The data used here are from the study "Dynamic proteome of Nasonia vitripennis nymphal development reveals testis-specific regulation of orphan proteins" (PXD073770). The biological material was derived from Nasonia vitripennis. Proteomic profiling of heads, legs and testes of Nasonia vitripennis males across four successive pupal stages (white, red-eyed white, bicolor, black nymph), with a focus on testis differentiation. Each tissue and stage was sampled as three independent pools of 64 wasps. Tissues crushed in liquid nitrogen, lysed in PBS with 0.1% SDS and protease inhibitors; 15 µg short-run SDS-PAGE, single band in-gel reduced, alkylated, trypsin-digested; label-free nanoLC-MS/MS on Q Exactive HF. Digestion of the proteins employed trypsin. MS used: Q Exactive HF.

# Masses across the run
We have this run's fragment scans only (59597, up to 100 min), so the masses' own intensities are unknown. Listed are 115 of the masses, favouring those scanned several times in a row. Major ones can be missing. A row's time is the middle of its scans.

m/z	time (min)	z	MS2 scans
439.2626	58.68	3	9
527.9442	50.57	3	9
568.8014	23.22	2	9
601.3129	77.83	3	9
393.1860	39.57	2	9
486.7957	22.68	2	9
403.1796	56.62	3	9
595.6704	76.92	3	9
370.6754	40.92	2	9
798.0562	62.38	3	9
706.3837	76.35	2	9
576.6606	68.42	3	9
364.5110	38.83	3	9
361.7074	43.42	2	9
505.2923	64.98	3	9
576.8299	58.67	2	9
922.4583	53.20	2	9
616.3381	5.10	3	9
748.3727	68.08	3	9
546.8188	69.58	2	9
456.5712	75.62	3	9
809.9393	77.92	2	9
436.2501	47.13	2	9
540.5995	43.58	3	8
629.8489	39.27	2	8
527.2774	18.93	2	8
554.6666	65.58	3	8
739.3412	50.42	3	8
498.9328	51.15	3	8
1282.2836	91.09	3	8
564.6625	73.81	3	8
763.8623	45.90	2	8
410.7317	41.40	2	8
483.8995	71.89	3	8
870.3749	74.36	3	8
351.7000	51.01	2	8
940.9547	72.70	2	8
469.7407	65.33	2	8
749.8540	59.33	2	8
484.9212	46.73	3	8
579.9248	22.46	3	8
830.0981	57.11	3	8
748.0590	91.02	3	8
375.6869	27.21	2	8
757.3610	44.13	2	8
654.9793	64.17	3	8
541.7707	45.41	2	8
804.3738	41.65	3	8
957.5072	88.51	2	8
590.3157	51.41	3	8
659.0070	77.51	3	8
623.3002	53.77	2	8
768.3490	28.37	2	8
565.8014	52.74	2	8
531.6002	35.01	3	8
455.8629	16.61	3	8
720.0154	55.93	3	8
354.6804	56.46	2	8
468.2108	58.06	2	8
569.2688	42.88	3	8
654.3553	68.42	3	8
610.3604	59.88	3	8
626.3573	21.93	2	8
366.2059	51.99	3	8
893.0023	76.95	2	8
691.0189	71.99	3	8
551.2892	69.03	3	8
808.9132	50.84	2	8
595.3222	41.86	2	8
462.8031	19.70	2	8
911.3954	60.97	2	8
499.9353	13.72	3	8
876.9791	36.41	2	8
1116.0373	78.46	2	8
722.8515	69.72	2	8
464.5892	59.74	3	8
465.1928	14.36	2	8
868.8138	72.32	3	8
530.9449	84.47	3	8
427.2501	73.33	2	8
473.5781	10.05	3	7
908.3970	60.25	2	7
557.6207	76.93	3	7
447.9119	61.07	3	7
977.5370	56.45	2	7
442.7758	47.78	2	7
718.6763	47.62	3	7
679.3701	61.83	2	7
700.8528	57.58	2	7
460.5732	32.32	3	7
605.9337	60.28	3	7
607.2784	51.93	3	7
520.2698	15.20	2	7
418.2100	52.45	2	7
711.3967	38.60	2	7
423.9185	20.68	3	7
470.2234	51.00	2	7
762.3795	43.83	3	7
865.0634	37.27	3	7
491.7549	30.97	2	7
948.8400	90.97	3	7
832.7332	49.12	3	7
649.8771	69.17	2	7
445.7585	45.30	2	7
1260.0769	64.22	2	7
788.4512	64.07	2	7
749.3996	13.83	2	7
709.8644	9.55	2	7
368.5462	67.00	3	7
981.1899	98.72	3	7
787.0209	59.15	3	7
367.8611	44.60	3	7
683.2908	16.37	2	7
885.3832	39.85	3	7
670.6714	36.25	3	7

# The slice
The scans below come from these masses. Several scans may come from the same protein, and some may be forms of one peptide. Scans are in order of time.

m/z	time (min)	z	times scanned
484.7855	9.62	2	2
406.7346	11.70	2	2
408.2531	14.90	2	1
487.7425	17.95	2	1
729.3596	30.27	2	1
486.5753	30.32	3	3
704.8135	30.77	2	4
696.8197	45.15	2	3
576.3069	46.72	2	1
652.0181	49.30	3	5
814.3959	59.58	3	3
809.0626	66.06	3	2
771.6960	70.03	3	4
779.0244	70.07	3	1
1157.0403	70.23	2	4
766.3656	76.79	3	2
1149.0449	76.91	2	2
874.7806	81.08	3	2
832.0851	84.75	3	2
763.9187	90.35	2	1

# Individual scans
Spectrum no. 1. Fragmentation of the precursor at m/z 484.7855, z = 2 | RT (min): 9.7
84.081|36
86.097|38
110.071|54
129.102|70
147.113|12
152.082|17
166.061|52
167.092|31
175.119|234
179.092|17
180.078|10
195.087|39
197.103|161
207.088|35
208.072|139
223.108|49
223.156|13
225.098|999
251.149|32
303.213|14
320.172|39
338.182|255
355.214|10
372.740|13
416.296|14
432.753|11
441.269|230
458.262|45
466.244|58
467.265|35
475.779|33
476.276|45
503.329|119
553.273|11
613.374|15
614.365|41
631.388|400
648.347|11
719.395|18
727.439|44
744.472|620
Potential peptides:
  SHLQSLKR (99%)
Peaks accounted for: y1 +R (175.119) | y2 +K (303.213) | y3 +L (416.296) | y4 +S (503.329) | y5 +Q (631.388) | y6 +L (744.472) | y6^2+ (372.740) | y7^2+ +H (441.269) | b2 +SH (225.098) | b3 +L (338.182) | b4 +Q (466.244) | b5 +S (553.273) | y5-H2O (613.374) | y5-NH3 (614.365) | y6-NH3 (727.439) | y7-NH3^2+ (432.753) | b2-H2O (207.088) | b3-H2O (320.172) | b6-H2O (648.347) | a2 (197.103) | prec-H2O^2+ (475.779) | prec-NH3^2+ (476.276) | int. HL-CO (223.156) | int. HL (251.149) | imm K-NH3 (84.081) | imm L/I (86.097) | imm H (110.071)

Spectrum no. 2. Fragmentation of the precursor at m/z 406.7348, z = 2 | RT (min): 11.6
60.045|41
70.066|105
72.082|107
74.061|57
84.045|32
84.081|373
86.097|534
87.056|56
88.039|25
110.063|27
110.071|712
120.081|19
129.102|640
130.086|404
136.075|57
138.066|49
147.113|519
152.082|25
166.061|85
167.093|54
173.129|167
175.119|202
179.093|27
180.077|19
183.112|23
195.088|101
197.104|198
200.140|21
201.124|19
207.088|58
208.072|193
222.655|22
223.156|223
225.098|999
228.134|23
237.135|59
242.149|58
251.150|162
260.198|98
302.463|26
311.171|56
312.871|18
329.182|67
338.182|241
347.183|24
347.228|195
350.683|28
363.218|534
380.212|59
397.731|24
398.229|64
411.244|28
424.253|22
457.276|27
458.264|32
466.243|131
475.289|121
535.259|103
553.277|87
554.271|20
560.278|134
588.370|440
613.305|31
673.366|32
Relative to scan 1, the neutral mass is about 156.10 Da lighter. Shared peaks include that scan's b2, b3, b4 and b5. Shifted by that mass: scan 1's y2 to 147.113 (y1 here), y3 to 260.198 (y2 here), y4 to 347.228 (y3 here), y5 to 475.289 (y4 here), y6 to 588.370 (y5 here).
Potential peptides:
  SHLQSLK (99%)
Peaks accounted for: y1 +K (147.113) | y2 +L (260.198) | y3 +S (347.228) | y4 +Q (475.289) | y5 +L (588.370) | y6^2+ +H (363.218) | b2 +SH (225.098) | b3 +L (338.182) | b4 +Q (466.243) | b5 +S (553.277) | y1-H2O (129.102) | y1-NH3 (130.086) | y4-H2O (457.276) | y4-NH3 (458.264) | b2-H2O (207.088) | b5-H2O (535.259) | a1 (60.045) | a2 (197.104) | prec-H2O^2+ (397.731) | int. SL-CO (173.129) | int. SL-H2O (183.112) | int. SL (201.124) | int. HL-CO (223.156) | int. LQ (242.149) | int. HL (251.150) | int. LQS-H2O (311.171) | int. LQS (329.182) | imm Q-NH3 (84.045) | imm K-NH3 (84.081) | imm L/I (86.097) | imm H (110.071)

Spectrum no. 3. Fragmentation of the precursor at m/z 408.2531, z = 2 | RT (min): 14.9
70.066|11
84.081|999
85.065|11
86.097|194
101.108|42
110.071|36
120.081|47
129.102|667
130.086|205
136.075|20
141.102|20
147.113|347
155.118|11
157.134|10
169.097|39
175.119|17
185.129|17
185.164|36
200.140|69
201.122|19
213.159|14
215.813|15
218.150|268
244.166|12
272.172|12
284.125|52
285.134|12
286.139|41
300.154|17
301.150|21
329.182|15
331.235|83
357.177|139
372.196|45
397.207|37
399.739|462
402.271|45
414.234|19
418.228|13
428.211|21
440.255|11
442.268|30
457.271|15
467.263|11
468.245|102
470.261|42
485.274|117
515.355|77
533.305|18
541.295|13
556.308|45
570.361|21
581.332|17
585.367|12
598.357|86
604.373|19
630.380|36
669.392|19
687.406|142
Potential peptides:
  KGDLAIAK (99%)
Peaks accounted for: y1 +K (147.113) | y2 +A (218.150) | y3 +I (331.235) | y4 +A (402.271) | y5 +L (515.355) | y6 +D (630.380) | y7 +G (687.406) | b3 +KGD (301.150) | b4 +L (414.234) | b5 +A (485.274) | b6 +I (598.357) | b7 +A (669.392) | y1-H2O (129.102) | y1-NH3 (130.086) | y2-H2O (200.140) | y2-NH3 (201.122) | b2-NH3 (169.097) | b3-NH3 (284.125) | b4-NH3 (397.207) | b5-H2O (467.263) | b5-NH3 (468.245) | b6-NH3 (581.332) | a1 (101.108) | a6 (570.361) | prec-NH3^2+ (399.739) | int. LA-CO (157.134) | int. LA (185.129) | int. GDL (286.139) | int. DLA (300.154) | int. GDLA (357.177) | imm K-NH3 (84.081) | imm L/I (86.097)

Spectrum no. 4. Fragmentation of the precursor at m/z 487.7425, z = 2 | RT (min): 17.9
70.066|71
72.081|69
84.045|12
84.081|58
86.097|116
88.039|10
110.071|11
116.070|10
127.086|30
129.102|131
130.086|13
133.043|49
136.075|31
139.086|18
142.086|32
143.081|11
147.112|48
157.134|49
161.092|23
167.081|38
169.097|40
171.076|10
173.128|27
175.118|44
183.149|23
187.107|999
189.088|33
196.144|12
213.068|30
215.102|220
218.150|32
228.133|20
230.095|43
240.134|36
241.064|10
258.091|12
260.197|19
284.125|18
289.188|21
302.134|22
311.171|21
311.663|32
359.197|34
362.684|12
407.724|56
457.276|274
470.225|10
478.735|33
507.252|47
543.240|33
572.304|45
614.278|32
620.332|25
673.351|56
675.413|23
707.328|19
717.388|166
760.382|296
Potential peptides:
  DVSTDPAAAK (99%)
Peaks accounted for: y1 +K (147.112) | y2 +A (218.150) | y3 +A (289.188) | y5 +PA (457.276) | y6 +D (572.304) | y7 +T (673.351) | y8 +S (760.382) | b2 +DV (215.102) | b3 +S (302.134) | y1-H2O (129.102) | y1-NH3 (130.086) | b3-H2O (284.125) | a1 (88.039) | a2 (187.107) | prec-H2O^2+ (478.735) | int. AA (143.081) | int. ST-CO (161.092) | int. PA (169.097) | int. ST-H2O (171.076) | int. ST (189.088) | int. PAA (240.134) | int. PAAA (311.171) | imm P (70.066) | imm V (72.081) | imm K-NH3 (84.081)

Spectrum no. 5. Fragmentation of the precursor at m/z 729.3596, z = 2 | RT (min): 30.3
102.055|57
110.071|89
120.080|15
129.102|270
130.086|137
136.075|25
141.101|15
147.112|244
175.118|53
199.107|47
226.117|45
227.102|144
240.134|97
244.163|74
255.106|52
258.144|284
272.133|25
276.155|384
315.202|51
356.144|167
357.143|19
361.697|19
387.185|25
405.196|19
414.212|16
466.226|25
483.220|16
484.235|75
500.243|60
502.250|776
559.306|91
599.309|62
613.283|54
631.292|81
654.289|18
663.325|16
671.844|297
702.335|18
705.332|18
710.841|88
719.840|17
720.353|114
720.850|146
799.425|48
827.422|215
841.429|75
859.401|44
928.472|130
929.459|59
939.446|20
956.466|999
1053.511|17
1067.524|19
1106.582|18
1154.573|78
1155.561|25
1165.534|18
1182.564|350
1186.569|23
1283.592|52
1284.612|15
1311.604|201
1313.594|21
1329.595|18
Potential peptides:
  DRVEVEVEPEEK (99%)
Peaks accounted for: y1 +K (147.112) | y2 +E (276.155) | y3 +E (405.196) | y4 +P (502.250) | y5 +E (631.292) | y7 +EV (859.401) | y10 +VEV (1186.569) | y11^2+ +R (671.844) | b2 +DR (272.133) | b4 +VE (500.243) | b5 +V (599.309) | b7 +EV (827.422) | b7^2+ (414.212) | b8 +E (956.466) | b9 +P (1053.511) | b10 +E (1182.564) | b11 +E (1311.604) | y1-H2O (129.102) | y1-NH3 (130.086) | y2-H2O (258.144) | y3-H2O (387.185) | y4-H2O (484.235) | y5-H2O (613.283) | y11-NH3^2+ (663.325) | b2-NH3 (255.106) | b4-NH3 (483.220) | b8-NH3 (939.446) | b10-NH3 (1165.534) | a7 (799.425) | a8 (928.472) | prec-H2O^2+ (720.353) | prec-NH3^2+ (720.850) | int. EP-CO (199.107) | int. EP (227.102) | int. EPE (356.144) | imm E (102.055)

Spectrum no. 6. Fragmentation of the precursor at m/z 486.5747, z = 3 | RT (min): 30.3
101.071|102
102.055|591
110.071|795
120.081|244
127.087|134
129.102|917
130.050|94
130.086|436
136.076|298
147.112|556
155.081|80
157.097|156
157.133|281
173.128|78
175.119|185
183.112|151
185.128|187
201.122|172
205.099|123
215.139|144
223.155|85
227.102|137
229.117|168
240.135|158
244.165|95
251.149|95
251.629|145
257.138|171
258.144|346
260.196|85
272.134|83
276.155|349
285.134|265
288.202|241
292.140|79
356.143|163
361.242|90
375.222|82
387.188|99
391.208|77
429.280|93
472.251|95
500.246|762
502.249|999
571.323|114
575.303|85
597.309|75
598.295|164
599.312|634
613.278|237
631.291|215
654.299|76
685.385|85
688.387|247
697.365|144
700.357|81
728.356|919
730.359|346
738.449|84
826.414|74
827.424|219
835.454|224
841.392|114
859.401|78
Same neutral mass as scan 5, in a different charge state and at about the same time. The peaks in common include that scan's b4, b5, b7, y1, y2, y4, y5 and y7.
Potential peptides:
  DRVEVEVEPEEK (99%)
Peaks accounted for: y1 +K (147.112) | y2 +E (276.155) | y4 +PE (502.249) | y4^2+ (251.629) | y5 +E (631.291) | y6 +V (730.359) | y7 +E (859.401) | b2 +DR (272.134) | b4 +VE (500.246) | b5 +V (599.312) | b6 +E (728.356) | b7 +V (827.424) | y1-H2O (129.102) | y1-NH3 (130.086) | y2-H2O (258.144) | y3-H2O (387.188) | y5-H2O (613.278) | y7-H2O (841.392) | a4 (472.251) | a5 (571.323) | a6 (700.357) | int. VE-CO (201.122) | int. EP (227.102) | int. VE (229.117) | int. EPE (356.143) | imm E (102.055)

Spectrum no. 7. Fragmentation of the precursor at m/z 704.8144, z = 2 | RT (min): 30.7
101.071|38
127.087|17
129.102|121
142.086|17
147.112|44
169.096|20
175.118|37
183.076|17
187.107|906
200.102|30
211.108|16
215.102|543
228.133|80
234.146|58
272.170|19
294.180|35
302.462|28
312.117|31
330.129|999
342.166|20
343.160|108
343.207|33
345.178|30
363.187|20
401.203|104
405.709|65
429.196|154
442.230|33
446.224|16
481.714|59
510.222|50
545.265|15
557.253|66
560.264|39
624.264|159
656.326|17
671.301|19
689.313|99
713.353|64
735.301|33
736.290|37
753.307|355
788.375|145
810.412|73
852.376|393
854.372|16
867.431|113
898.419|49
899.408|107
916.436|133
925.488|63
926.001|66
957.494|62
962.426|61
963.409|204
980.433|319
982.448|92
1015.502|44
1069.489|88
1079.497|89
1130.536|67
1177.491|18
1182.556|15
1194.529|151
Potential peptides:
  DVDVQVENM(+15.99)ESK (99%)
Peaks accounted for: y1 +K (147.112) | y2 +S (234.146) | y3 +E (363.187) | y4 +M(+15.99) (510.222) | y5 +N (624.264) | y6 +E (753.307) | y7 +V (852.376) | y8 +Q (980.433) | y9 +V (1079.497) | y10 +D (1194.529) | b2 +DV (215.102) | b3 +D (330.129) | b4 +V (429.196) | b5 +Q (557.253) | b6 +V (656.326) | b8 +EN (899.408) | y1-H2O (129.102) | y3-H2O (345.178) | y4-CH4SO (446.224) | y5-CH4SO (560.264) | y6-CH4SO (689.313) | y6-H2O (735.301) | y7-CH4SO (788.375) | y8-CH4SO (916.436) | y8-H2O (962.426) | y8-NH3 (963.409) | y8-H2O^2+ (481.714) | y9-CH4SO (1015.502) | y10-CH4SO (1130.536) | y10-NH3 (1177.491) | b3-H2O (312.117) | b9-CH4SO (982.448) | a2 (187.107) | a4 (401.203) | int. VQ (228.133) | int. DVQ (343.160) | int. VDVQ (442.230) | imm Q (101.071)

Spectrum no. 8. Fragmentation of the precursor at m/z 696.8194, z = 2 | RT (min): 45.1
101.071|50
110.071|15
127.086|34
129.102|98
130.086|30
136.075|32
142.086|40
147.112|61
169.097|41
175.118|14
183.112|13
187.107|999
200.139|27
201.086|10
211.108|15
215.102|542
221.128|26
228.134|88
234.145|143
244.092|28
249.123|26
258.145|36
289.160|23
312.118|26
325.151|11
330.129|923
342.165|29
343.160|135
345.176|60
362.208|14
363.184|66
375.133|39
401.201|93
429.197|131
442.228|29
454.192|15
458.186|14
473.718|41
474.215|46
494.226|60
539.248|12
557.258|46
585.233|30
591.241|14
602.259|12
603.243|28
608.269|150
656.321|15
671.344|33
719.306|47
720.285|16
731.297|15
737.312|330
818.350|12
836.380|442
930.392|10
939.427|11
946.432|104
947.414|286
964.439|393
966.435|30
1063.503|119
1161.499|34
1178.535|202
Compared with scan 7, the neutral mass is about 15.99 Da lighter. Shared peaks include that scan's b2, b3, b4, b5, b6, y1, y2 and y3. Moved by the same mass: that scan's y4 to 494.226, y5 to 608.269, y6 to 737.312, y7 to 836.380, y8 to 964.439.
Potential peptides:
  DVDVQVENMESK (99%)
Peaks accounted for: y1 +K (147.112) | y2 +S (234.145) | y3 +E (363.184) | y4 +M (494.226) | y5 +N (608.269) | y6 +E (737.312) | y7 +V (836.380) | y8 +Q (964.439) | y9 +V (1063.503) | y10 +D (1178.535) | b2 +DV (215.102) | b3 +D (330.129) | b4 +V (429.197) | b5 +Q (557.258) | b6 +V (656.321) | y1-H2O (129.102) | y1-NH3 (130.086) | y3-H2O (345.176) | y5-NH3 (591.241) | y6-H2O (719.306) | y6-NH3 (720.285) | y8-H2O (946.432) | y8-NH3 (947.414) | y8-H2O^2+ (473.718) | y10-NH3 (1161.499) | b3-H2O (312.118) | b5-H2O (539.248) | a2 (187.107) | a4 (401.201) | int. VQ-CO (200.139) | int. VQ (228.134) | int. EN (244.092) | int. DVQ (343.160) | int. ENM (375.133) | int. VDVQ (442.228) | imm Q (101.071) | y8-H2O^2+ 13C (474.215)

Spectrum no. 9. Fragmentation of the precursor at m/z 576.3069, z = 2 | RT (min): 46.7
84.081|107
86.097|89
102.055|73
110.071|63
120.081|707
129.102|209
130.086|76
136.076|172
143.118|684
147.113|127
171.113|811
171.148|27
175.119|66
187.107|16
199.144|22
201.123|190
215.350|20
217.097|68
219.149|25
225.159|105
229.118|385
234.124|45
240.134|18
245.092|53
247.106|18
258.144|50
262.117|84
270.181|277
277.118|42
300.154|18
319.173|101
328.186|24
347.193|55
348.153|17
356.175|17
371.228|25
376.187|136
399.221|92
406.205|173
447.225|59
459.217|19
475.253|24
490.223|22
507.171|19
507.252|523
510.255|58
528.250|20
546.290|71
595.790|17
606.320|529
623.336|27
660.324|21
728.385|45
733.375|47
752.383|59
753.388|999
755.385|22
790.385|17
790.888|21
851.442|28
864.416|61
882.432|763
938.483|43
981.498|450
Potential peptides:
  AVVEFVTSGSR (99%)
Peaks accounted for: y1 +R (175.119) | y3 +GS (319.173) | y4 +S (406.205) | y5 +T (507.252) | y6 +V (606.320) | y7 +F (753.388) | y8 +E (882.432) | y9 +V (981.498) | b2 +AV (171.113) | b3 +V (270.181) | b4 +E (399.221) | b5 +F (546.290) | y5-NH3 (490.223) | y8-H2O (864.416) | a2 (143.118) | a4 (371.228) | int. VV-CO (171.148) | int. VV (199.144) | int. VT (201.123) | int. VE (229.118) | int. EF (277.118) | int. VVE (328.186) | int. VEF (376.187) | int. VVEF (475.253) | imm E (102.055) | imm F (120.081)

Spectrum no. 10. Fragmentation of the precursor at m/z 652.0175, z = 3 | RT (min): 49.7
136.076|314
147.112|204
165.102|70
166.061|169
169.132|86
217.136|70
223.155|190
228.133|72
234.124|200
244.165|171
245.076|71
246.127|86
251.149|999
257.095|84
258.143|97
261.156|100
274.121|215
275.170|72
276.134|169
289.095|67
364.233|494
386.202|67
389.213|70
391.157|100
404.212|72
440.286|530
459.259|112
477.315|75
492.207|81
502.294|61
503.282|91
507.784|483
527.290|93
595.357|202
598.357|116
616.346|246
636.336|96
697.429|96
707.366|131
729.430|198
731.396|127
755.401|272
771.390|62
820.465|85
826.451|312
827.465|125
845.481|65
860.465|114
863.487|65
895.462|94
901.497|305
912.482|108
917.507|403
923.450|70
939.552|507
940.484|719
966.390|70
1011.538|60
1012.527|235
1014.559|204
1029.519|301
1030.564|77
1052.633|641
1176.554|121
Potential peptides:
  LRQEIDANPPLAGAYTPK (99%)
Peaks accounted for: y1 +K (147.112) | y2 +P (244.165) | y6 (636.336) | y7 +A (707.366) | y8 +L (820.465) | y9 +P (917.507) | y9^2+ (459.259) | y10 +P (1014.559) | y10^2+ (507.784) | b4 (527.290) | b6 +ID (755.401) | b7 +A (826.451) | b8 +N (940.484) | y4-NH3^2+ (246.127) | b8-NH3 (923.450) | b17-H2O^2+ (895.462) | a8 (912.482) | imm Y (136.076)
Probably mixed in: LHIIEVGTPPVK, charge 2, m/z 651.89; its peaks: b2 (251.149) | b3 (364.233) | y4 (440.286) | b4 (477.315) | y6 (598.357) | y9 (939.552) | y10 (1052.633)

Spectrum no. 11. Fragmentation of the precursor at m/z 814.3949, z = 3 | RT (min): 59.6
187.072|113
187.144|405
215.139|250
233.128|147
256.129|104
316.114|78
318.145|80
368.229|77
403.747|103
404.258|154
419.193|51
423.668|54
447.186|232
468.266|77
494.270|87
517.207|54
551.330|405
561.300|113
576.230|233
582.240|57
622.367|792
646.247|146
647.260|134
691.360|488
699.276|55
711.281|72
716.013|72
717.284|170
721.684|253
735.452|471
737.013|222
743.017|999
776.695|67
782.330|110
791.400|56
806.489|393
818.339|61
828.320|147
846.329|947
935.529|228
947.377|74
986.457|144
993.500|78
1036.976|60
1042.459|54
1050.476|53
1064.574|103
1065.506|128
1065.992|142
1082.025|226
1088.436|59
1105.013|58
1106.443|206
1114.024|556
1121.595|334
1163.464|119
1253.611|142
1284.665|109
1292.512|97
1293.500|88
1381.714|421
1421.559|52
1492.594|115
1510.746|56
Potential peptides:
  ITPGTGGM(+15.99)EAEPYGEEALAFTRK (99%)
Peaks accounted for: y3 +TRK (404.258) | y4 +F (551.330) | y5 +A (622.367) | y6 +L (735.452) | y6^2+ (368.229) | y7 +A (806.489) | y7^2+ (403.747) | y8 +E (935.529) | y8^2+ (468.266) | y9 +E (1064.574) | y10 +G (1121.595) | y10^2+ (561.300) | y11 +Y (1284.665) | y12 +P (1381.714) | y12^2+ (691.360) | y13 +E (1510.746) | y14^2+ +A (791.400) | y18^2+ (986.457) | y19^2+ +T (1036.976) | y20^2+ +G (1065.506) | y21^2+ +P (1114.024) | y21^3+ (743.017) | y22^3+ +T (776.695) | b2 +IT (215.139) | y21-CH4SO^2+ (1082.025) | y21-H2O^2+ (1105.013) | b11-H2O (1042.459) | a2 (187.144) | int. GE (187.072) | int. TPG (256.129) | int. GEE (316.114) | int. PYG (318.145) | int. EPYG (447.186) | int. PGTGGM(+15.99) (517.207) | int. PYGEE (576.230)

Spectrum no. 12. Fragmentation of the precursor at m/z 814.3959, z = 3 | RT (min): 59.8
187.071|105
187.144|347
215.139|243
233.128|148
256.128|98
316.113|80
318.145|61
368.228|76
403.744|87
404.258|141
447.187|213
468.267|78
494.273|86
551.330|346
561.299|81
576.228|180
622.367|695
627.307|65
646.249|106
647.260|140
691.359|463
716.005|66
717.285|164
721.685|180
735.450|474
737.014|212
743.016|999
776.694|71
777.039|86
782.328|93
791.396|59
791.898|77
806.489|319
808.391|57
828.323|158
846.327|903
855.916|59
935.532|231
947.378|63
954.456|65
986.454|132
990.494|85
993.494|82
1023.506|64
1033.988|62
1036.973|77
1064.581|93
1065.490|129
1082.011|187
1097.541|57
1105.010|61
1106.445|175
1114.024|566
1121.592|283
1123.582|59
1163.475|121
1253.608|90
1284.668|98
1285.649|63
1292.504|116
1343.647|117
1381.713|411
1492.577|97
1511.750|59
The same precursor as scan 11 and at about the same time. The peaks in common include scan 11's y12^2+, y14^2+, y18^2+, y19^2+, y20^2+, y21^2+, y21^3+ and y22^3+.
Potential peptides:
  ITPGTGGM(+15.99)EAEPYGEEALAFTRK (99%)
Peaks accounted for: y3 +TRK (404.258) | y4 +F (551.330) | y5 +A (622.367) | y6 +L (735.450) | y6^2+ (368.228) | y7 +A (806.489) | y7^2+ (403.744) | y8 +E (935.532) | y8^2+ (468.267) | y9 +E (1064.581) | y10 +G (1121.592) | y10^2+ (561.299) | y11 +Y (1284.668) | y12 +P (1381.713) | y12^2+ (691.359) | y14^2+ +AE (791.396) | y15^2+ +E (855.916) | y18^2+ +GGM(+15.99) (986.454) | y19^2+ +T (1036.973) | y20^2+ +G (1065.490) | y21^2+ +P (1114.024) | y21^3+ (743.016) | y22^3+ +T (776.694) | b2 +IT (215.139) | y18-CH4SO^2+ (954.456) | y21-H2O^2+ (1105.010) | a2 (187.144) | prec-H2O^3+ (808.391) | int. GE (187.071) | int. TPG (256.128) | int. GEE (316.113) | int. PYG (318.145) | int. EPYG (447.187) | int. PYGEE (576.228) | y14^2+ 13C (791.898)

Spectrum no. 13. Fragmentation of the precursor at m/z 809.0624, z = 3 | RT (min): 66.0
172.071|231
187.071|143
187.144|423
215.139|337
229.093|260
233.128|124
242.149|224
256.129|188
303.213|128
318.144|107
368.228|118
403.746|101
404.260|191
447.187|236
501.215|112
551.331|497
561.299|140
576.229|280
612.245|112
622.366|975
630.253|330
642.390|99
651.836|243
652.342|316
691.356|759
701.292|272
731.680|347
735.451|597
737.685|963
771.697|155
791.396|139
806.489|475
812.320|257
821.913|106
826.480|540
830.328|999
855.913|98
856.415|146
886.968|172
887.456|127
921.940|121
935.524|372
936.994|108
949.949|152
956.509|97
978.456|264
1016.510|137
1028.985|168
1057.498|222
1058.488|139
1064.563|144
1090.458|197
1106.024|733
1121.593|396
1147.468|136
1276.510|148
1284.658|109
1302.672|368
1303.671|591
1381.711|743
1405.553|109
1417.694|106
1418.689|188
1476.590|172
Against scan 11, the neutral mass is about 16.00 Da lighter. Recurring here: that scan's y8, y9, y10, y10^2+, y11, y12, y12^2+ and y14^2+. Shifted by that mass, divided by the ion's charge: that scan's y18^2+ to 978.456, y19^2+ to 1028.985, y20^2+ to 1057.498, y21^2+ to 1106.024, y21^3+ to 737.685.
Potential peptides:
  ITPGTGGMEAEPYGEEALAFTRK (99%)
Peaks accounted for: y2 +RK (303.213) | y3 +T (404.260) | y4 +F (551.331) | y5 +A (622.366) | y6 +L (735.451) | y6^2+ (368.228) | y7 +A (806.489) | y7^2+ (403.746) | y8 +E (935.524) | y9 +E (1064.563) | y10 +G (1121.593) | y10^2+ (561.299) | y11 +Y (1284.658) | y12 +P (1381.711) | y12^2+ (691.356) | y14^2+ +AE (791.396) | y15^2+ +E (855.913) | y17^2+ +GM (949.949) | y18^2+ +G (978.456) | y19^2+ +T (1028.985) | y20^2+ +G (1057.498) | y21^2+ +P (1106.024) | y21^3+ (737.685) | b2 +IT (215.139) | a2 (187.144) | int. GE (187.071) | int. TPG (256.129) | int. PYG (318.144) | int. EPYG (447.187) | int. PGTGGM (501.215) | int. PYGEE (576.229) | y15^2+ 13C (856.415)

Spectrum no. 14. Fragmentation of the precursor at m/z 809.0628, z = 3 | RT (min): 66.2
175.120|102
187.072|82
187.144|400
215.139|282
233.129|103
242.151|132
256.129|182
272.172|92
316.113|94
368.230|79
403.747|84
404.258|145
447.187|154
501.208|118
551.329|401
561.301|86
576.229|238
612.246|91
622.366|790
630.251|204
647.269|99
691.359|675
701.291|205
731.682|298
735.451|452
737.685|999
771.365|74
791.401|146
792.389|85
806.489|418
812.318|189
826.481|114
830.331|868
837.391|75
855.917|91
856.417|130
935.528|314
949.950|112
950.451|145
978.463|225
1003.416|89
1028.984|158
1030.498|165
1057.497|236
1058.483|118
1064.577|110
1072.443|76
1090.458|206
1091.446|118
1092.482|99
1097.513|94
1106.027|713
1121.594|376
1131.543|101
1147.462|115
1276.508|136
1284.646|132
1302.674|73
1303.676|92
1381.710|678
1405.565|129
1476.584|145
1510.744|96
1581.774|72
The same precursor as scan 13 and at about the same time. Recurring here: scan 13's y14^2+, y15^2+, y17^2+, y18^2+, y19^2+, y20^2+, y21^2+ and y21^3+.
Potential peptides:
  ITPGTGGMEAEPYGEEALAFTRK (99%)
Peaks accounted for: y3 +TRK (404.258) | y4 +F (551.329) | y5 +A (622.366) | y6 +L (735.451) | y6^2+ (368.230) | y7 +A (806.489) | y7^2+ (403.747) | y8 +E (935.528) | y9 +E (1064.577) | y10 +G (1121.594) | y10^2+ (561.301) | y11 +Y (1284.646) | y12 +P (1381.710) | y12^2+ (691.359) | y13 +E (1510.744) | y14 +A (1581.774) | y14^2+ (791.401) | y15^2+ +E (855.917) | y17^2+ +GM (949.950) | y18^2+ +G (978.463) | y19^2+ +T (1028.984) | y20^2+ +G (1057.497) | y21^2+ +P (1106.027) | y21^3+ (737.685) | y22^3+ +T (771.365) | b2 +IT (215.139) | y21-NH3^2+ (1097.513) | a2 (187.144) | int. GE (187.072) | int. TPG (256.129) | int. GEE (316.113) | int. EPYG (447.187) | int. PGTGGM (501.208) | int. PYGEE (576.229) | int. PYGEEA (647.269) | y15^2+ 13C (856.417) | y17^2+ 13C (950.451)

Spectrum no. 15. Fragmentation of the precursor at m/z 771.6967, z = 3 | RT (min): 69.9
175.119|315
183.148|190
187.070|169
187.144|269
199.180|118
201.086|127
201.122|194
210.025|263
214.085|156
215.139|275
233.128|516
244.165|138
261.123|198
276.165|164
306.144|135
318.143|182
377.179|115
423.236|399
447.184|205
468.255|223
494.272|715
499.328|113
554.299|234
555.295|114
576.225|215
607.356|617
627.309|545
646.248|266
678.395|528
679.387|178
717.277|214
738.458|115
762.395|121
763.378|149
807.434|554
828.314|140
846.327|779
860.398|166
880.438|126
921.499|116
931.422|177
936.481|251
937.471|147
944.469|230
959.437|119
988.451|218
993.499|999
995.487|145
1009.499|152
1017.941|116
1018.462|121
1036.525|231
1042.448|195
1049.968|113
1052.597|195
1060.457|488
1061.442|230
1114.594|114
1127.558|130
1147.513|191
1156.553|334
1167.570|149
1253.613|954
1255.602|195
Relative to scan 11, the neutral mass is about 128.09 Da lighter. Shared peaks include that scan's b2. Shifted by that mass: scan 11's y3 to 276.165 (y2 here), y4 to 423.236 (y3 here), y5 to 494.272 (y4 here), y6 to 607.356 (y5 here), y7 to 678.395 (y6 here).
Potential peptides:
  ITPGTGGM(+15.99)EAEPYGEEALAFTR (99%)
Peaks accounted for: y1 +R (175.119) | y2 +T (276.165) | y3 +F (423.236) | y4 +A (494.272) | y5 +L (607.356) | y6 +A (678.395) | y7 +E (807.434) | y8 +E (936.481) | y9 +G (993.499) | y10 +Y (1156.553) | y11 +P (1253.613) | y11^2+ (627.309) | y20^2+ (1049.968) | b2 +IT (215.139) | b9 (860.398) | b10 +A (931.422) | b11 +E (1060.457) | b11-H2O (1042.448) | a2 (187.144) | int. GE (187.070) | int. EA (201.086) | int. PY-CO (233.128) | int. PY (261.123) | int. PYG (318.143) | int. EPYG (447.184) | int. PYGEE (576.225)

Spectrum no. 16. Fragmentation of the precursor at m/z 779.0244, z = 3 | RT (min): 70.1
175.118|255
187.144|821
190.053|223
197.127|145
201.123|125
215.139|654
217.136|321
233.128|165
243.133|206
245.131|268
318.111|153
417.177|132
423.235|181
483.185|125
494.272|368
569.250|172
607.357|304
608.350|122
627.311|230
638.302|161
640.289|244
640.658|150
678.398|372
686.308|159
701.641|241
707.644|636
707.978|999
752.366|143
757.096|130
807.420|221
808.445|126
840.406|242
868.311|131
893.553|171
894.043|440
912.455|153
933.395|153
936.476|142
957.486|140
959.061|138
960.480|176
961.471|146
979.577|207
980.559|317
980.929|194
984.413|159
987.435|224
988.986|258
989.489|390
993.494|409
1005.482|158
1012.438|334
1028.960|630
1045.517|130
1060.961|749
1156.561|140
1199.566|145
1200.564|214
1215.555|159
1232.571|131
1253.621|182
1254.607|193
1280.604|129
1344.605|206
Compared with scan 15, this peptide measures about 21.98 Da heavier. Recurring here: scan 15's y4, y5, y6, y8, y9, y10, y11 and y11^2+. Shifted by that mass, divided by the ion's charge: that scan's y20^2+ to 1060.961.
Potential peptides:
  ITPGTGGM(+15.99)EAEPYGEEALAFTR plus a sodium ion in place of a proton (+21.982 Da), site not determined (85%)
  ITP(+15.99)GTGGMEAEPYGEEALAFTR with a sodium ion in place of a proton (+21.982 Da); the site is not settled (5%)
The fragments leave the site open.
Fragments explained for the leading candidate: y1 +R (175.118) | y3 +FT (423.235) | y4 +A (494.272) | y5 +L (607.357) | y6 +A (678.398) | y8 +EE (936.476) | y9 +G (993.494) | y10 +Y (1156.561) | y11 +P (1253.621) | y11^2+ (627.311) | y17^2+ (933.395) | y19^2+ +GT (1012.438) | y20^2+ +P (1060.961) | y20^3+ (707.644) | b2 +IT (215.139) | y20-CH4SO^2+ (1028.960) | b2-H2O (197.127) | a2 (187.144) | int. AE(+21.98)PY (483.185) | y20^3+ 13C (707.978)

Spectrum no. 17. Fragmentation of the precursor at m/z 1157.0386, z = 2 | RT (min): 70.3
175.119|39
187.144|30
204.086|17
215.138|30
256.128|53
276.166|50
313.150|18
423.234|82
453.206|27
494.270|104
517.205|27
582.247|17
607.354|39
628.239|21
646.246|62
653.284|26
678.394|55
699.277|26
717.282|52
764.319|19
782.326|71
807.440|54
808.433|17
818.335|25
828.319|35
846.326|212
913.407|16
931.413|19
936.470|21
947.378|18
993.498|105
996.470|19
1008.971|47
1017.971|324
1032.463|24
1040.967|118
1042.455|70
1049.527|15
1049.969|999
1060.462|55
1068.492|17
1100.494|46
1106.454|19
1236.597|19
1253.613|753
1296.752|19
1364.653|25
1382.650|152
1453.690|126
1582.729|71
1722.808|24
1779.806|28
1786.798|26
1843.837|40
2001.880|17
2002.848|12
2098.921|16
The same neutral mass as scan 15, in a different charge state and at about the same time. Shared peaks include that scan's y4, y5, y6, y7, y8, y9, y11 and y20^2+.
Potential peptides:
  ITPGTGGM(+15.99)EAEPYGEEALAFTR (99%)
Peaks accounted for: y1 +R (175.119) | y2 +T (276.166) | y3 +F (423.234) | y4 +A (494.270) | y5 +L (607.354) | y6 +A (678.394) | y7 +E (807.440) | y8 +E (936.470) | y9 +G (993.498) | y11 +PY (1253.613) | y12 +E (1382.650) | y13 +A (1453.690) | y14 +E (1582.729) | y16 +GM(+15.99) (1786.798) | y19 +GTG (2001.880) | y20 +P (2098.921) | y20^2+ (1049.969) | y21^2+ +T (1100.494) | b2 +IT (215.138) | b10 (931.413) | b11 +E (1060.462) | y11-NH3 (1236.597) | y12-H2O (1364.653) | y17-CH4SO (1779.806) | y20-CH4SO^2+ (1017.971) | y20-H2O^2+ (1040.967) | y21-CH4SO^2+ (1068.492) | b10-H2O (913.407) | b11-H2O (1042.455) | a2 (187.144) | a11 (1032.463) | int. TPG (256.128) | int. PGTG (313.150) | int. PGTGGM(+15.99) (517.205)

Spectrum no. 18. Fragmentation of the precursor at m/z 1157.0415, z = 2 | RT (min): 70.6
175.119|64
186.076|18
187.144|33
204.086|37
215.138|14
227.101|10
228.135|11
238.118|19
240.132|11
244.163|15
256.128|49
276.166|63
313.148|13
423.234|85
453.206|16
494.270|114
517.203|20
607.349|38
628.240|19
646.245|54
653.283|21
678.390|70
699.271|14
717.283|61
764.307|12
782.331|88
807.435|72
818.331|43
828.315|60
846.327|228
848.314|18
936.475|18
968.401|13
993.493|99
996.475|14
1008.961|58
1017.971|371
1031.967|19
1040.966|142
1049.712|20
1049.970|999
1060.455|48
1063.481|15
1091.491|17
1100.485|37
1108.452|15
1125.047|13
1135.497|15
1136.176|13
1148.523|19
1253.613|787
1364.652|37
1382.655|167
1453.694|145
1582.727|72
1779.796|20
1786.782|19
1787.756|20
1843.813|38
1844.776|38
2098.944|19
Same neutral mass as scan 15, at another charge. Shared peaks include scan 15's y4, y5, y6, y7, y8, y9, y11 and y20^2+.
Potential peptides:
  ITPGTGGM(+15.99)EAEPYGEEALAFTR (99%)
Peaks accounted for: y1 +R (175.119) | y2 +T (276.166) | y3 +F (423.234) | y4 +A (494.270) | y5 +L (607.349) | y6 +A (678.390) | y7 +E (807.435) | y8 +E (936.475) | y9 +G (993.493) | y11 +PY (1253.613) | y12 +E (1382.655) | y13 +A (1453.694) | y14 +E (1582.727) | y16 +GM(+15.99) (1786.782) | y17 +G (1843.813) | y20 +PGT (2098.944) | y20^2+ (1049.970) | y21^2+ +T (1100.485) | b2 +IT (215.138) | b11 (1060.455) | y12-H2O (1364.652) | y20-CH4SO^2+ (1017.971) | y20-H2O^2+ (1040.966) | y21-H2O^2+ (1091.491) | a2 (187.144) | prec-NH3^2+ (1148.523) | int. EP (227.101) | int. TPG-H2O (238.118) | int. TPG (256.128) | int. PGTG (313.148) | int. PGTGGM(+15.99) (517.203)

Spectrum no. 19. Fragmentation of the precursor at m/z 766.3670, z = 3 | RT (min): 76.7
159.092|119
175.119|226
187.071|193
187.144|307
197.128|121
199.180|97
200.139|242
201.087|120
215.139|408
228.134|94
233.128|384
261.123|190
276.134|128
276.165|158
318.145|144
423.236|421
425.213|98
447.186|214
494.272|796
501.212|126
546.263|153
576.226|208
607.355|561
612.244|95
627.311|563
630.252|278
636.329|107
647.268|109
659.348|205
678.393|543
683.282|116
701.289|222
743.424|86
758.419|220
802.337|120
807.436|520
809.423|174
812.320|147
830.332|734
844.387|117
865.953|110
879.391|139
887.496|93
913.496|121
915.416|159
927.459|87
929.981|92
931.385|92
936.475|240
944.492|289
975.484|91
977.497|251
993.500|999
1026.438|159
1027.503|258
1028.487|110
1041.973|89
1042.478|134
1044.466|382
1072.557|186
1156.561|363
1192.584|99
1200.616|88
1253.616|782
Against scan 17, this peptide measures about 15.98 Da lighter. The peaks in common include that scan's y3, y4, y5, y6, y7, y8, y9 and y11. Shifted by that mass, divided by the ion's charge: that scan's b10 to 915.416, b11 to 1044.466, y20^2+ to 1041.973.
Potential peptides:
  ITPGTGGMEAEPYGEEALAFTR (99%)
Peaks accounted for: y1 +R (175.119) | y2 +T (276.165) | y3 +F (423.236) | y4 +A (494.272) | y5 +L (607.355) | y6 +A (678.393) | y7 +E (807.436) | y8 +E (936.475) | y9 +G (993.500) | y10 +Y (1156.561) | y11 +P (1253.616) | y11^2+ (627.311) | y20^2+ (1041.973) | b2 +IT (215.139) | b9 (844.387) | b10 +A (915.416) | b11 +E (1044.466) | y9-H2O (975.484) | b2-H2O (197.128) | a2 (187.144) | int. GE (187.071) | int. EA (201.087) | int. PY-CO (233.128) | int. PY (261.123) | int. PYG (318.145) | int. EPYG (447.186) | int. PGTGGM (501.212) | int. PYGEE (576.226) | int. PYGEEA (647.268) | y20^2+ 13C (1042.478)

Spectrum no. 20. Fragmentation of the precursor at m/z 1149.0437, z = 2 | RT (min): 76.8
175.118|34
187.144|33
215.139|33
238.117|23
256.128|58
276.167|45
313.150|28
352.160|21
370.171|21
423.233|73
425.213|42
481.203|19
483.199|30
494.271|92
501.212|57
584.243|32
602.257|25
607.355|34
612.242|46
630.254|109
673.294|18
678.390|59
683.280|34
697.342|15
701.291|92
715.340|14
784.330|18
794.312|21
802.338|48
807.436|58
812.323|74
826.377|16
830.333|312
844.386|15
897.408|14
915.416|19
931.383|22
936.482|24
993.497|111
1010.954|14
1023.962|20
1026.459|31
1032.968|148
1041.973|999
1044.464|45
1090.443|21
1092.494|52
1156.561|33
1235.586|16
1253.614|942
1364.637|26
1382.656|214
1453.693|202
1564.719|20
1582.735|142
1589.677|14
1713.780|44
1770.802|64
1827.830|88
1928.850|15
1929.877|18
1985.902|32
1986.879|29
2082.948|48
The same neutral mass as scan 19, at another charge and at about the same time. Shared peaks include scan 19's y5, y6, y7, y8, y9, y10, y11 and y20^2+.
Potential peptides:
  ITPGTGGMEAEPYGEEALAFTR (99%)
Peaks accounted for: y1 +R (175.118) | y2 +T (276.167) | y3 +F (423.233) | y4 +A (494.271) | y5 +L (607.355) | y6 +A (678.390) | y7 +E (807.436) | y8 +E (936.482) | y9 +G (993.497) | y10 +Y (1156.561) | y11 +P (1253.614) | y12 +E (1382.656) | y13 +A (1453.693) | y14 +E (1582.735) | y15 +M (1713.780) | y16 +G (1770.802) | y17 +G (1827.830) | y18 +T (1928.850) | y19 +G (1985.902) | y20 +P (2082.948) | y20^2+ (1041.973) | y21^2+ +T (1092.494) | b2 +IT (215.139) | b8 (715.340) | b9 +E (844.386) | b10 +A (915.416) | b11 +E (1044.464) | y12-H2O (1364.637) | y14-H2O (1564.719) | y20-H2O^2+ (1032.968) | b9-H2O (826.377) | b10-H2O (897.408) | b11-H2O (1026.459) | a2 (187.144) | int. TPG-H2O (238.117) | int. TPG (256.128) | int. PGTG (313.150) | int. PGTGG (370.171) | int. PGTGGM (501.212)

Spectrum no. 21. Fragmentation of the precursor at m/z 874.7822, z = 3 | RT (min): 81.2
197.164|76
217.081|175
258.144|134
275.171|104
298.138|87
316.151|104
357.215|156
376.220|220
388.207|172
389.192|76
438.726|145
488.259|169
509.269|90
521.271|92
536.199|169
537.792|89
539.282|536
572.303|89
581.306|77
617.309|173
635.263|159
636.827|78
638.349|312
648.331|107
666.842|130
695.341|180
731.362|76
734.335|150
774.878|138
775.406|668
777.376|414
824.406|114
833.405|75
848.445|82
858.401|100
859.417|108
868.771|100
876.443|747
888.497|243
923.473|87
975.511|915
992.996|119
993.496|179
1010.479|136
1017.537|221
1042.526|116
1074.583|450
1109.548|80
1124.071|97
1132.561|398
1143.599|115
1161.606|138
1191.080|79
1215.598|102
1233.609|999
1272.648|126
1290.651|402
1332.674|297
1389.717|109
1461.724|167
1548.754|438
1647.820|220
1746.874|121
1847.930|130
Potential peptides:
  KIDYQEVVVSEVTDELHVYTQK (99%)
Peaks accounted for: y2 +QK (275.171) | y3 +T (376.220) | y4 +Y (539.282) | y5 +V (638.349) | y6 +H (775.406) | y6^2+ (388.207) | y7 +L (888.497) | y8 +E (1017.537) | y8^2+ (509.269) | y9 +D (1132.561) | y10 +T (1233.609) | y10^2+ (617.309) | y11 +V (1332.674) | y11^2+ (666.842) | y12 +E (1461.724) | y12^2+ (731.362) | y13 +S (1548.754) | y13^2+ (774.878) | y14 +V (1647.820) | y14^2+ (824.406) | y15 +V (1746.874) | y16^2+ +V (923.473) | y20^2+ (1191.080) | b3 +KID (357.215) | b5 +YQ (648.331) | b6 +E (777.376) | b6^2+ (389.192) | b7 +V (876.443) | b7^2+ (438.726) | b8 +V (975.511) | b8^2+ (488.259) | b9 +V (1074.583) | b9^2+ (537.792) | b10 +S (1161.606) | b10^2+ (581.306) | b11 +E (1290.651) | b12 +V (1389.717) | b16 (1847.930) | b17^2+ +H (992.996) | b18^2+ +V (1042.526) | b19^2+ +Y (1124.071) | y2-NH3 (258.144) | y4-H2O (521.271) | y10-H2O (1215.598) | b7-NH3 (859.417) | b10-H2O (1143.599) | b10-H2O^2+ (572.303) | b11-H2O (1272.648) | b11-H2O^2+ (636.827) | a7 (848.445) | prec-H2O^3+ (868.771) | int. SE (217.081) | int. VSE-H2O (298.138) | int. VSE (316.151) | int. DYQE (536.199) | b17^2+ 13C (993.496)

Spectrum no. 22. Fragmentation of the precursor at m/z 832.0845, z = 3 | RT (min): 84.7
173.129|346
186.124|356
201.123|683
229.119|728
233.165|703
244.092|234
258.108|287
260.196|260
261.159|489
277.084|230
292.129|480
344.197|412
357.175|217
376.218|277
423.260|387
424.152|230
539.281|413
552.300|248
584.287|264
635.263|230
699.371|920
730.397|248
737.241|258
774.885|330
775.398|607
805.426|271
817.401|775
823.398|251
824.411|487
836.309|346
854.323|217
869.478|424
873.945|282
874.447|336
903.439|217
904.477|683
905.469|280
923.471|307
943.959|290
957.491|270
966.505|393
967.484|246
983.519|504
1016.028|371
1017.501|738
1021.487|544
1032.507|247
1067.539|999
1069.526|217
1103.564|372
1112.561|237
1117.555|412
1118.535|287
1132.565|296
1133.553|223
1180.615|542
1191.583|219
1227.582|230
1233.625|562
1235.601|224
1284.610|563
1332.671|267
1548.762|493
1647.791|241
Compared with scan 21, the neutral mass is about 128.09 Da lighter. Recurring here: scan 21's y9, y10, y11, y13, y13^2+, y14, y14^2+ and y16^2+. Shifted by that mass: scan 21's b3 to 229.119 (b2 here).
Potential peptides:
  IDYQEVVVSEVTDELHVYTQK (98%)
Peaks accounted for: y3 +TQK (376.218) | y4 +Y (539.281) | y6 +HV (775.398) | y9 +DEL (1132.565) | y10 +T (1233.625) | y11 +V (1332.671) | y13 +SE (1548.762) | y13^2+ (774.885) | y14 +V (1647.791) | y14^2+ (824.411) | y15^2+ +V (873.945) | y16^2+ +V (923.471) | y19^2+ +YQE (1133.553) | b2 +ID (229.119) | a2 (201.123) | int. QEV (357.175) | y15^2+ 13C (874.447)
Probably mixed in: M(+15.99)EFDESVLDQGDENGIFEYIK, charge 3, m/z 832.04; its peaks: y2 (260.196) | b2 (277.084) | y3 (423.260) | b3 (424.152) | y4 (552.300) | y5 (699.371) | b7 (854.323) | y7 (869.478) | y8 (983.519) | y9 (1112.561) | y10 (1227.582) | y11 (1284.610)

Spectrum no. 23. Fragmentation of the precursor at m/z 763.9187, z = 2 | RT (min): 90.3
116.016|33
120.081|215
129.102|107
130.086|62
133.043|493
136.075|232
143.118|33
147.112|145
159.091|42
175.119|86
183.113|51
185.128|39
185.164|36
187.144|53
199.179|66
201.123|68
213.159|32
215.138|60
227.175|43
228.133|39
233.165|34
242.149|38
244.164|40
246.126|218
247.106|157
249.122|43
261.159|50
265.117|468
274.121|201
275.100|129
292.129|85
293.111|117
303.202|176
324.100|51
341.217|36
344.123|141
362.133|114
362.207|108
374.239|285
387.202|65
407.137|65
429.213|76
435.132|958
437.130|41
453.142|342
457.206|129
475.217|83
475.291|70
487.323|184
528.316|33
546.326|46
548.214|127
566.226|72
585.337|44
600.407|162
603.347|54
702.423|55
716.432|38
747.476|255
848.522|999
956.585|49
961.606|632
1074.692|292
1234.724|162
Potential peptides:
  EYC(+57.02)LITFLLAGVK (99%)
Peaks accounted for: y1 +K (147.112) | y3 +GV (303.202) | y4 +A (374.239) | y5 +L (487.323) | y6 +L (600.407) | y7 +F (747.476) | y8 +T (848.522) | y9 +I (961.606) | y10 +L (1074.692) | y11 +C(+57.02) (1234.724) | b2 +EY (293.111) | b3 +C(+57.02) (453.142) | b4 +L (566.226) | y1-H2O (129.102) | y1-NH3 (130.086) | b2-H2O (275.100) | b3-H2O (435.132) | b4-H2O (548.214) | a2 (265.117) | int. LA (185.128) | int. IT-CO (187.144) | int. LI-CO (199.179) | int. IT (215.138) | int. LI (227.175) | int. AGV (228.133) | int. FL-CO (233.165) | int. LAG (242.149) | int. C(+57.02)L-CO (246.126) | int. TF (249.122) | int. FL (261.159) | int. C(+57.02)L (274.121) | int. YC(+57.02) (324.100) | int. LAGV (341.217) | int. ITF (362.207) | int. C(+57.02)LI (387.202) | int. LITF (475.291) | imm F (120.081) | imm C(cam) (133.043) | imm Y (136.075)

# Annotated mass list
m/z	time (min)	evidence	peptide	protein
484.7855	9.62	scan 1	SHLQSLKR	Staphylococcal nuclease domain-containing protein 1 (A0A7M7H6T8)
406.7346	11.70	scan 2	SHLQSLK	Staphylococcal nuclease domain-containing protein 1 (A0A7M7H6T8)
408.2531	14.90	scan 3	KGDLAIAK	Staphylococcal nuclease domain-containing protein 1 (A0A7M7H6T8)
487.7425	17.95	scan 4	DVSTDPAAAK	Staphylococcal nuclease domain-containing protein 1 (A0A7M7H6T8)
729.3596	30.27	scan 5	DRVEVEVEPEEK	Staphylococcal nuclease domain-containing protein 1 (A0A7M7H6T8)
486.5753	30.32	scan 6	DRVEVEVEPEEK	Staphylococcal nuclease domain-containing protein 1 (A0A7M7H6T8)
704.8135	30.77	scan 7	DVDVQVENM(+15.99)ESK	Staphylococcal nuclease domain-containing protein 1 (A0A7M7H6T8)
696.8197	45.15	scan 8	DVDVQVENMESK	Staphylococcal nuclease domain-containing protein 1 (A0A7M7H6T8)
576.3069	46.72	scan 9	AVVEFVTSGSR	Staphylococcal nuclease domain-containing protein 1 (A0A7M7H6T8)
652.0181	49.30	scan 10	LRQEIDANPPLAGAYTPK	Staphylococcal nuclease domain-containing protein 1 (A0A7M7H6T8)
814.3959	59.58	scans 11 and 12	ITPGTGGM(+15.99)EAEPYGEEALAFTRK	Staphylococcal nuclease domain-containing protein 1 (A0A7M7H6T8)
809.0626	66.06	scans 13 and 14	ITPGTGGMEAEPYGEEALAFTRK	Staphylococcal nuclease domain-containing protein 1 (A0A7M7H6T8)
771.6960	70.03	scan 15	ITPGTGGM(+15.99)EAEPYGEEALAFTR	Staphylococcal nuclease domain-containing protein 1 (A0A7M7H6T8)
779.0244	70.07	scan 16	ITPGTGGM(+15.99)EAEPYGEEALAFTR with a sodium ion in place of a proton (+21.982 Da); the site is not settled (site uncertain)	Staphylococcal nuclease domain-containing protein 1 (A0A7M7H6T8)
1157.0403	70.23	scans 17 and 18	ITPGTGGM(+15.99)EAEPYGEEALAFTR	Staphylococcal nuclease domain-containing protein 1 (A0A7M7H6T8)
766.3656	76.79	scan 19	ITPGTGGMEAEPYGEEALAFTR	Staphylococcal nuclease domain-containing protein 1 (A0A7M7H6T8)
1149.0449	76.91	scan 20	ITPGTGGMEAEPYGEEALAFTR	Staphylococcal nuclease domain-containing protein 1 (A0A7M7H6T8)
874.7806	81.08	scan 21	KIDYQEVVVSEVTDELHVYTQK	Staphylococcal nuclease domain-containing protein 1 (A0A7M7H6T8)
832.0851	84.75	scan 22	IDYQEVVVSEVTDELHVYTQK	Staphylococcal nuclease domain-containing protein 1 (A0A7M7H6T8)
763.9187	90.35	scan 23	EYC(+57.02)LITFLLAGVK	Staphylococcal nuclease domain-containing protein 1 (A0A7M7H6T8)

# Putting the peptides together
- Scans 1, 2, 3, 4, 5, 6, 7, 8, 9, 10, 11, 12, 13, 14, 15, 16, 17, 18, 19, 20, 21, 22 and 23: 13 peptides of Staphylococcal nuclease domain-containing protein 1 (A0A7M7H6T8). These scans cover residues 497-514, 520-530, 538-550, 557-579, 585-596, 653-664, 675-696 and 710-735 of its 905 residues.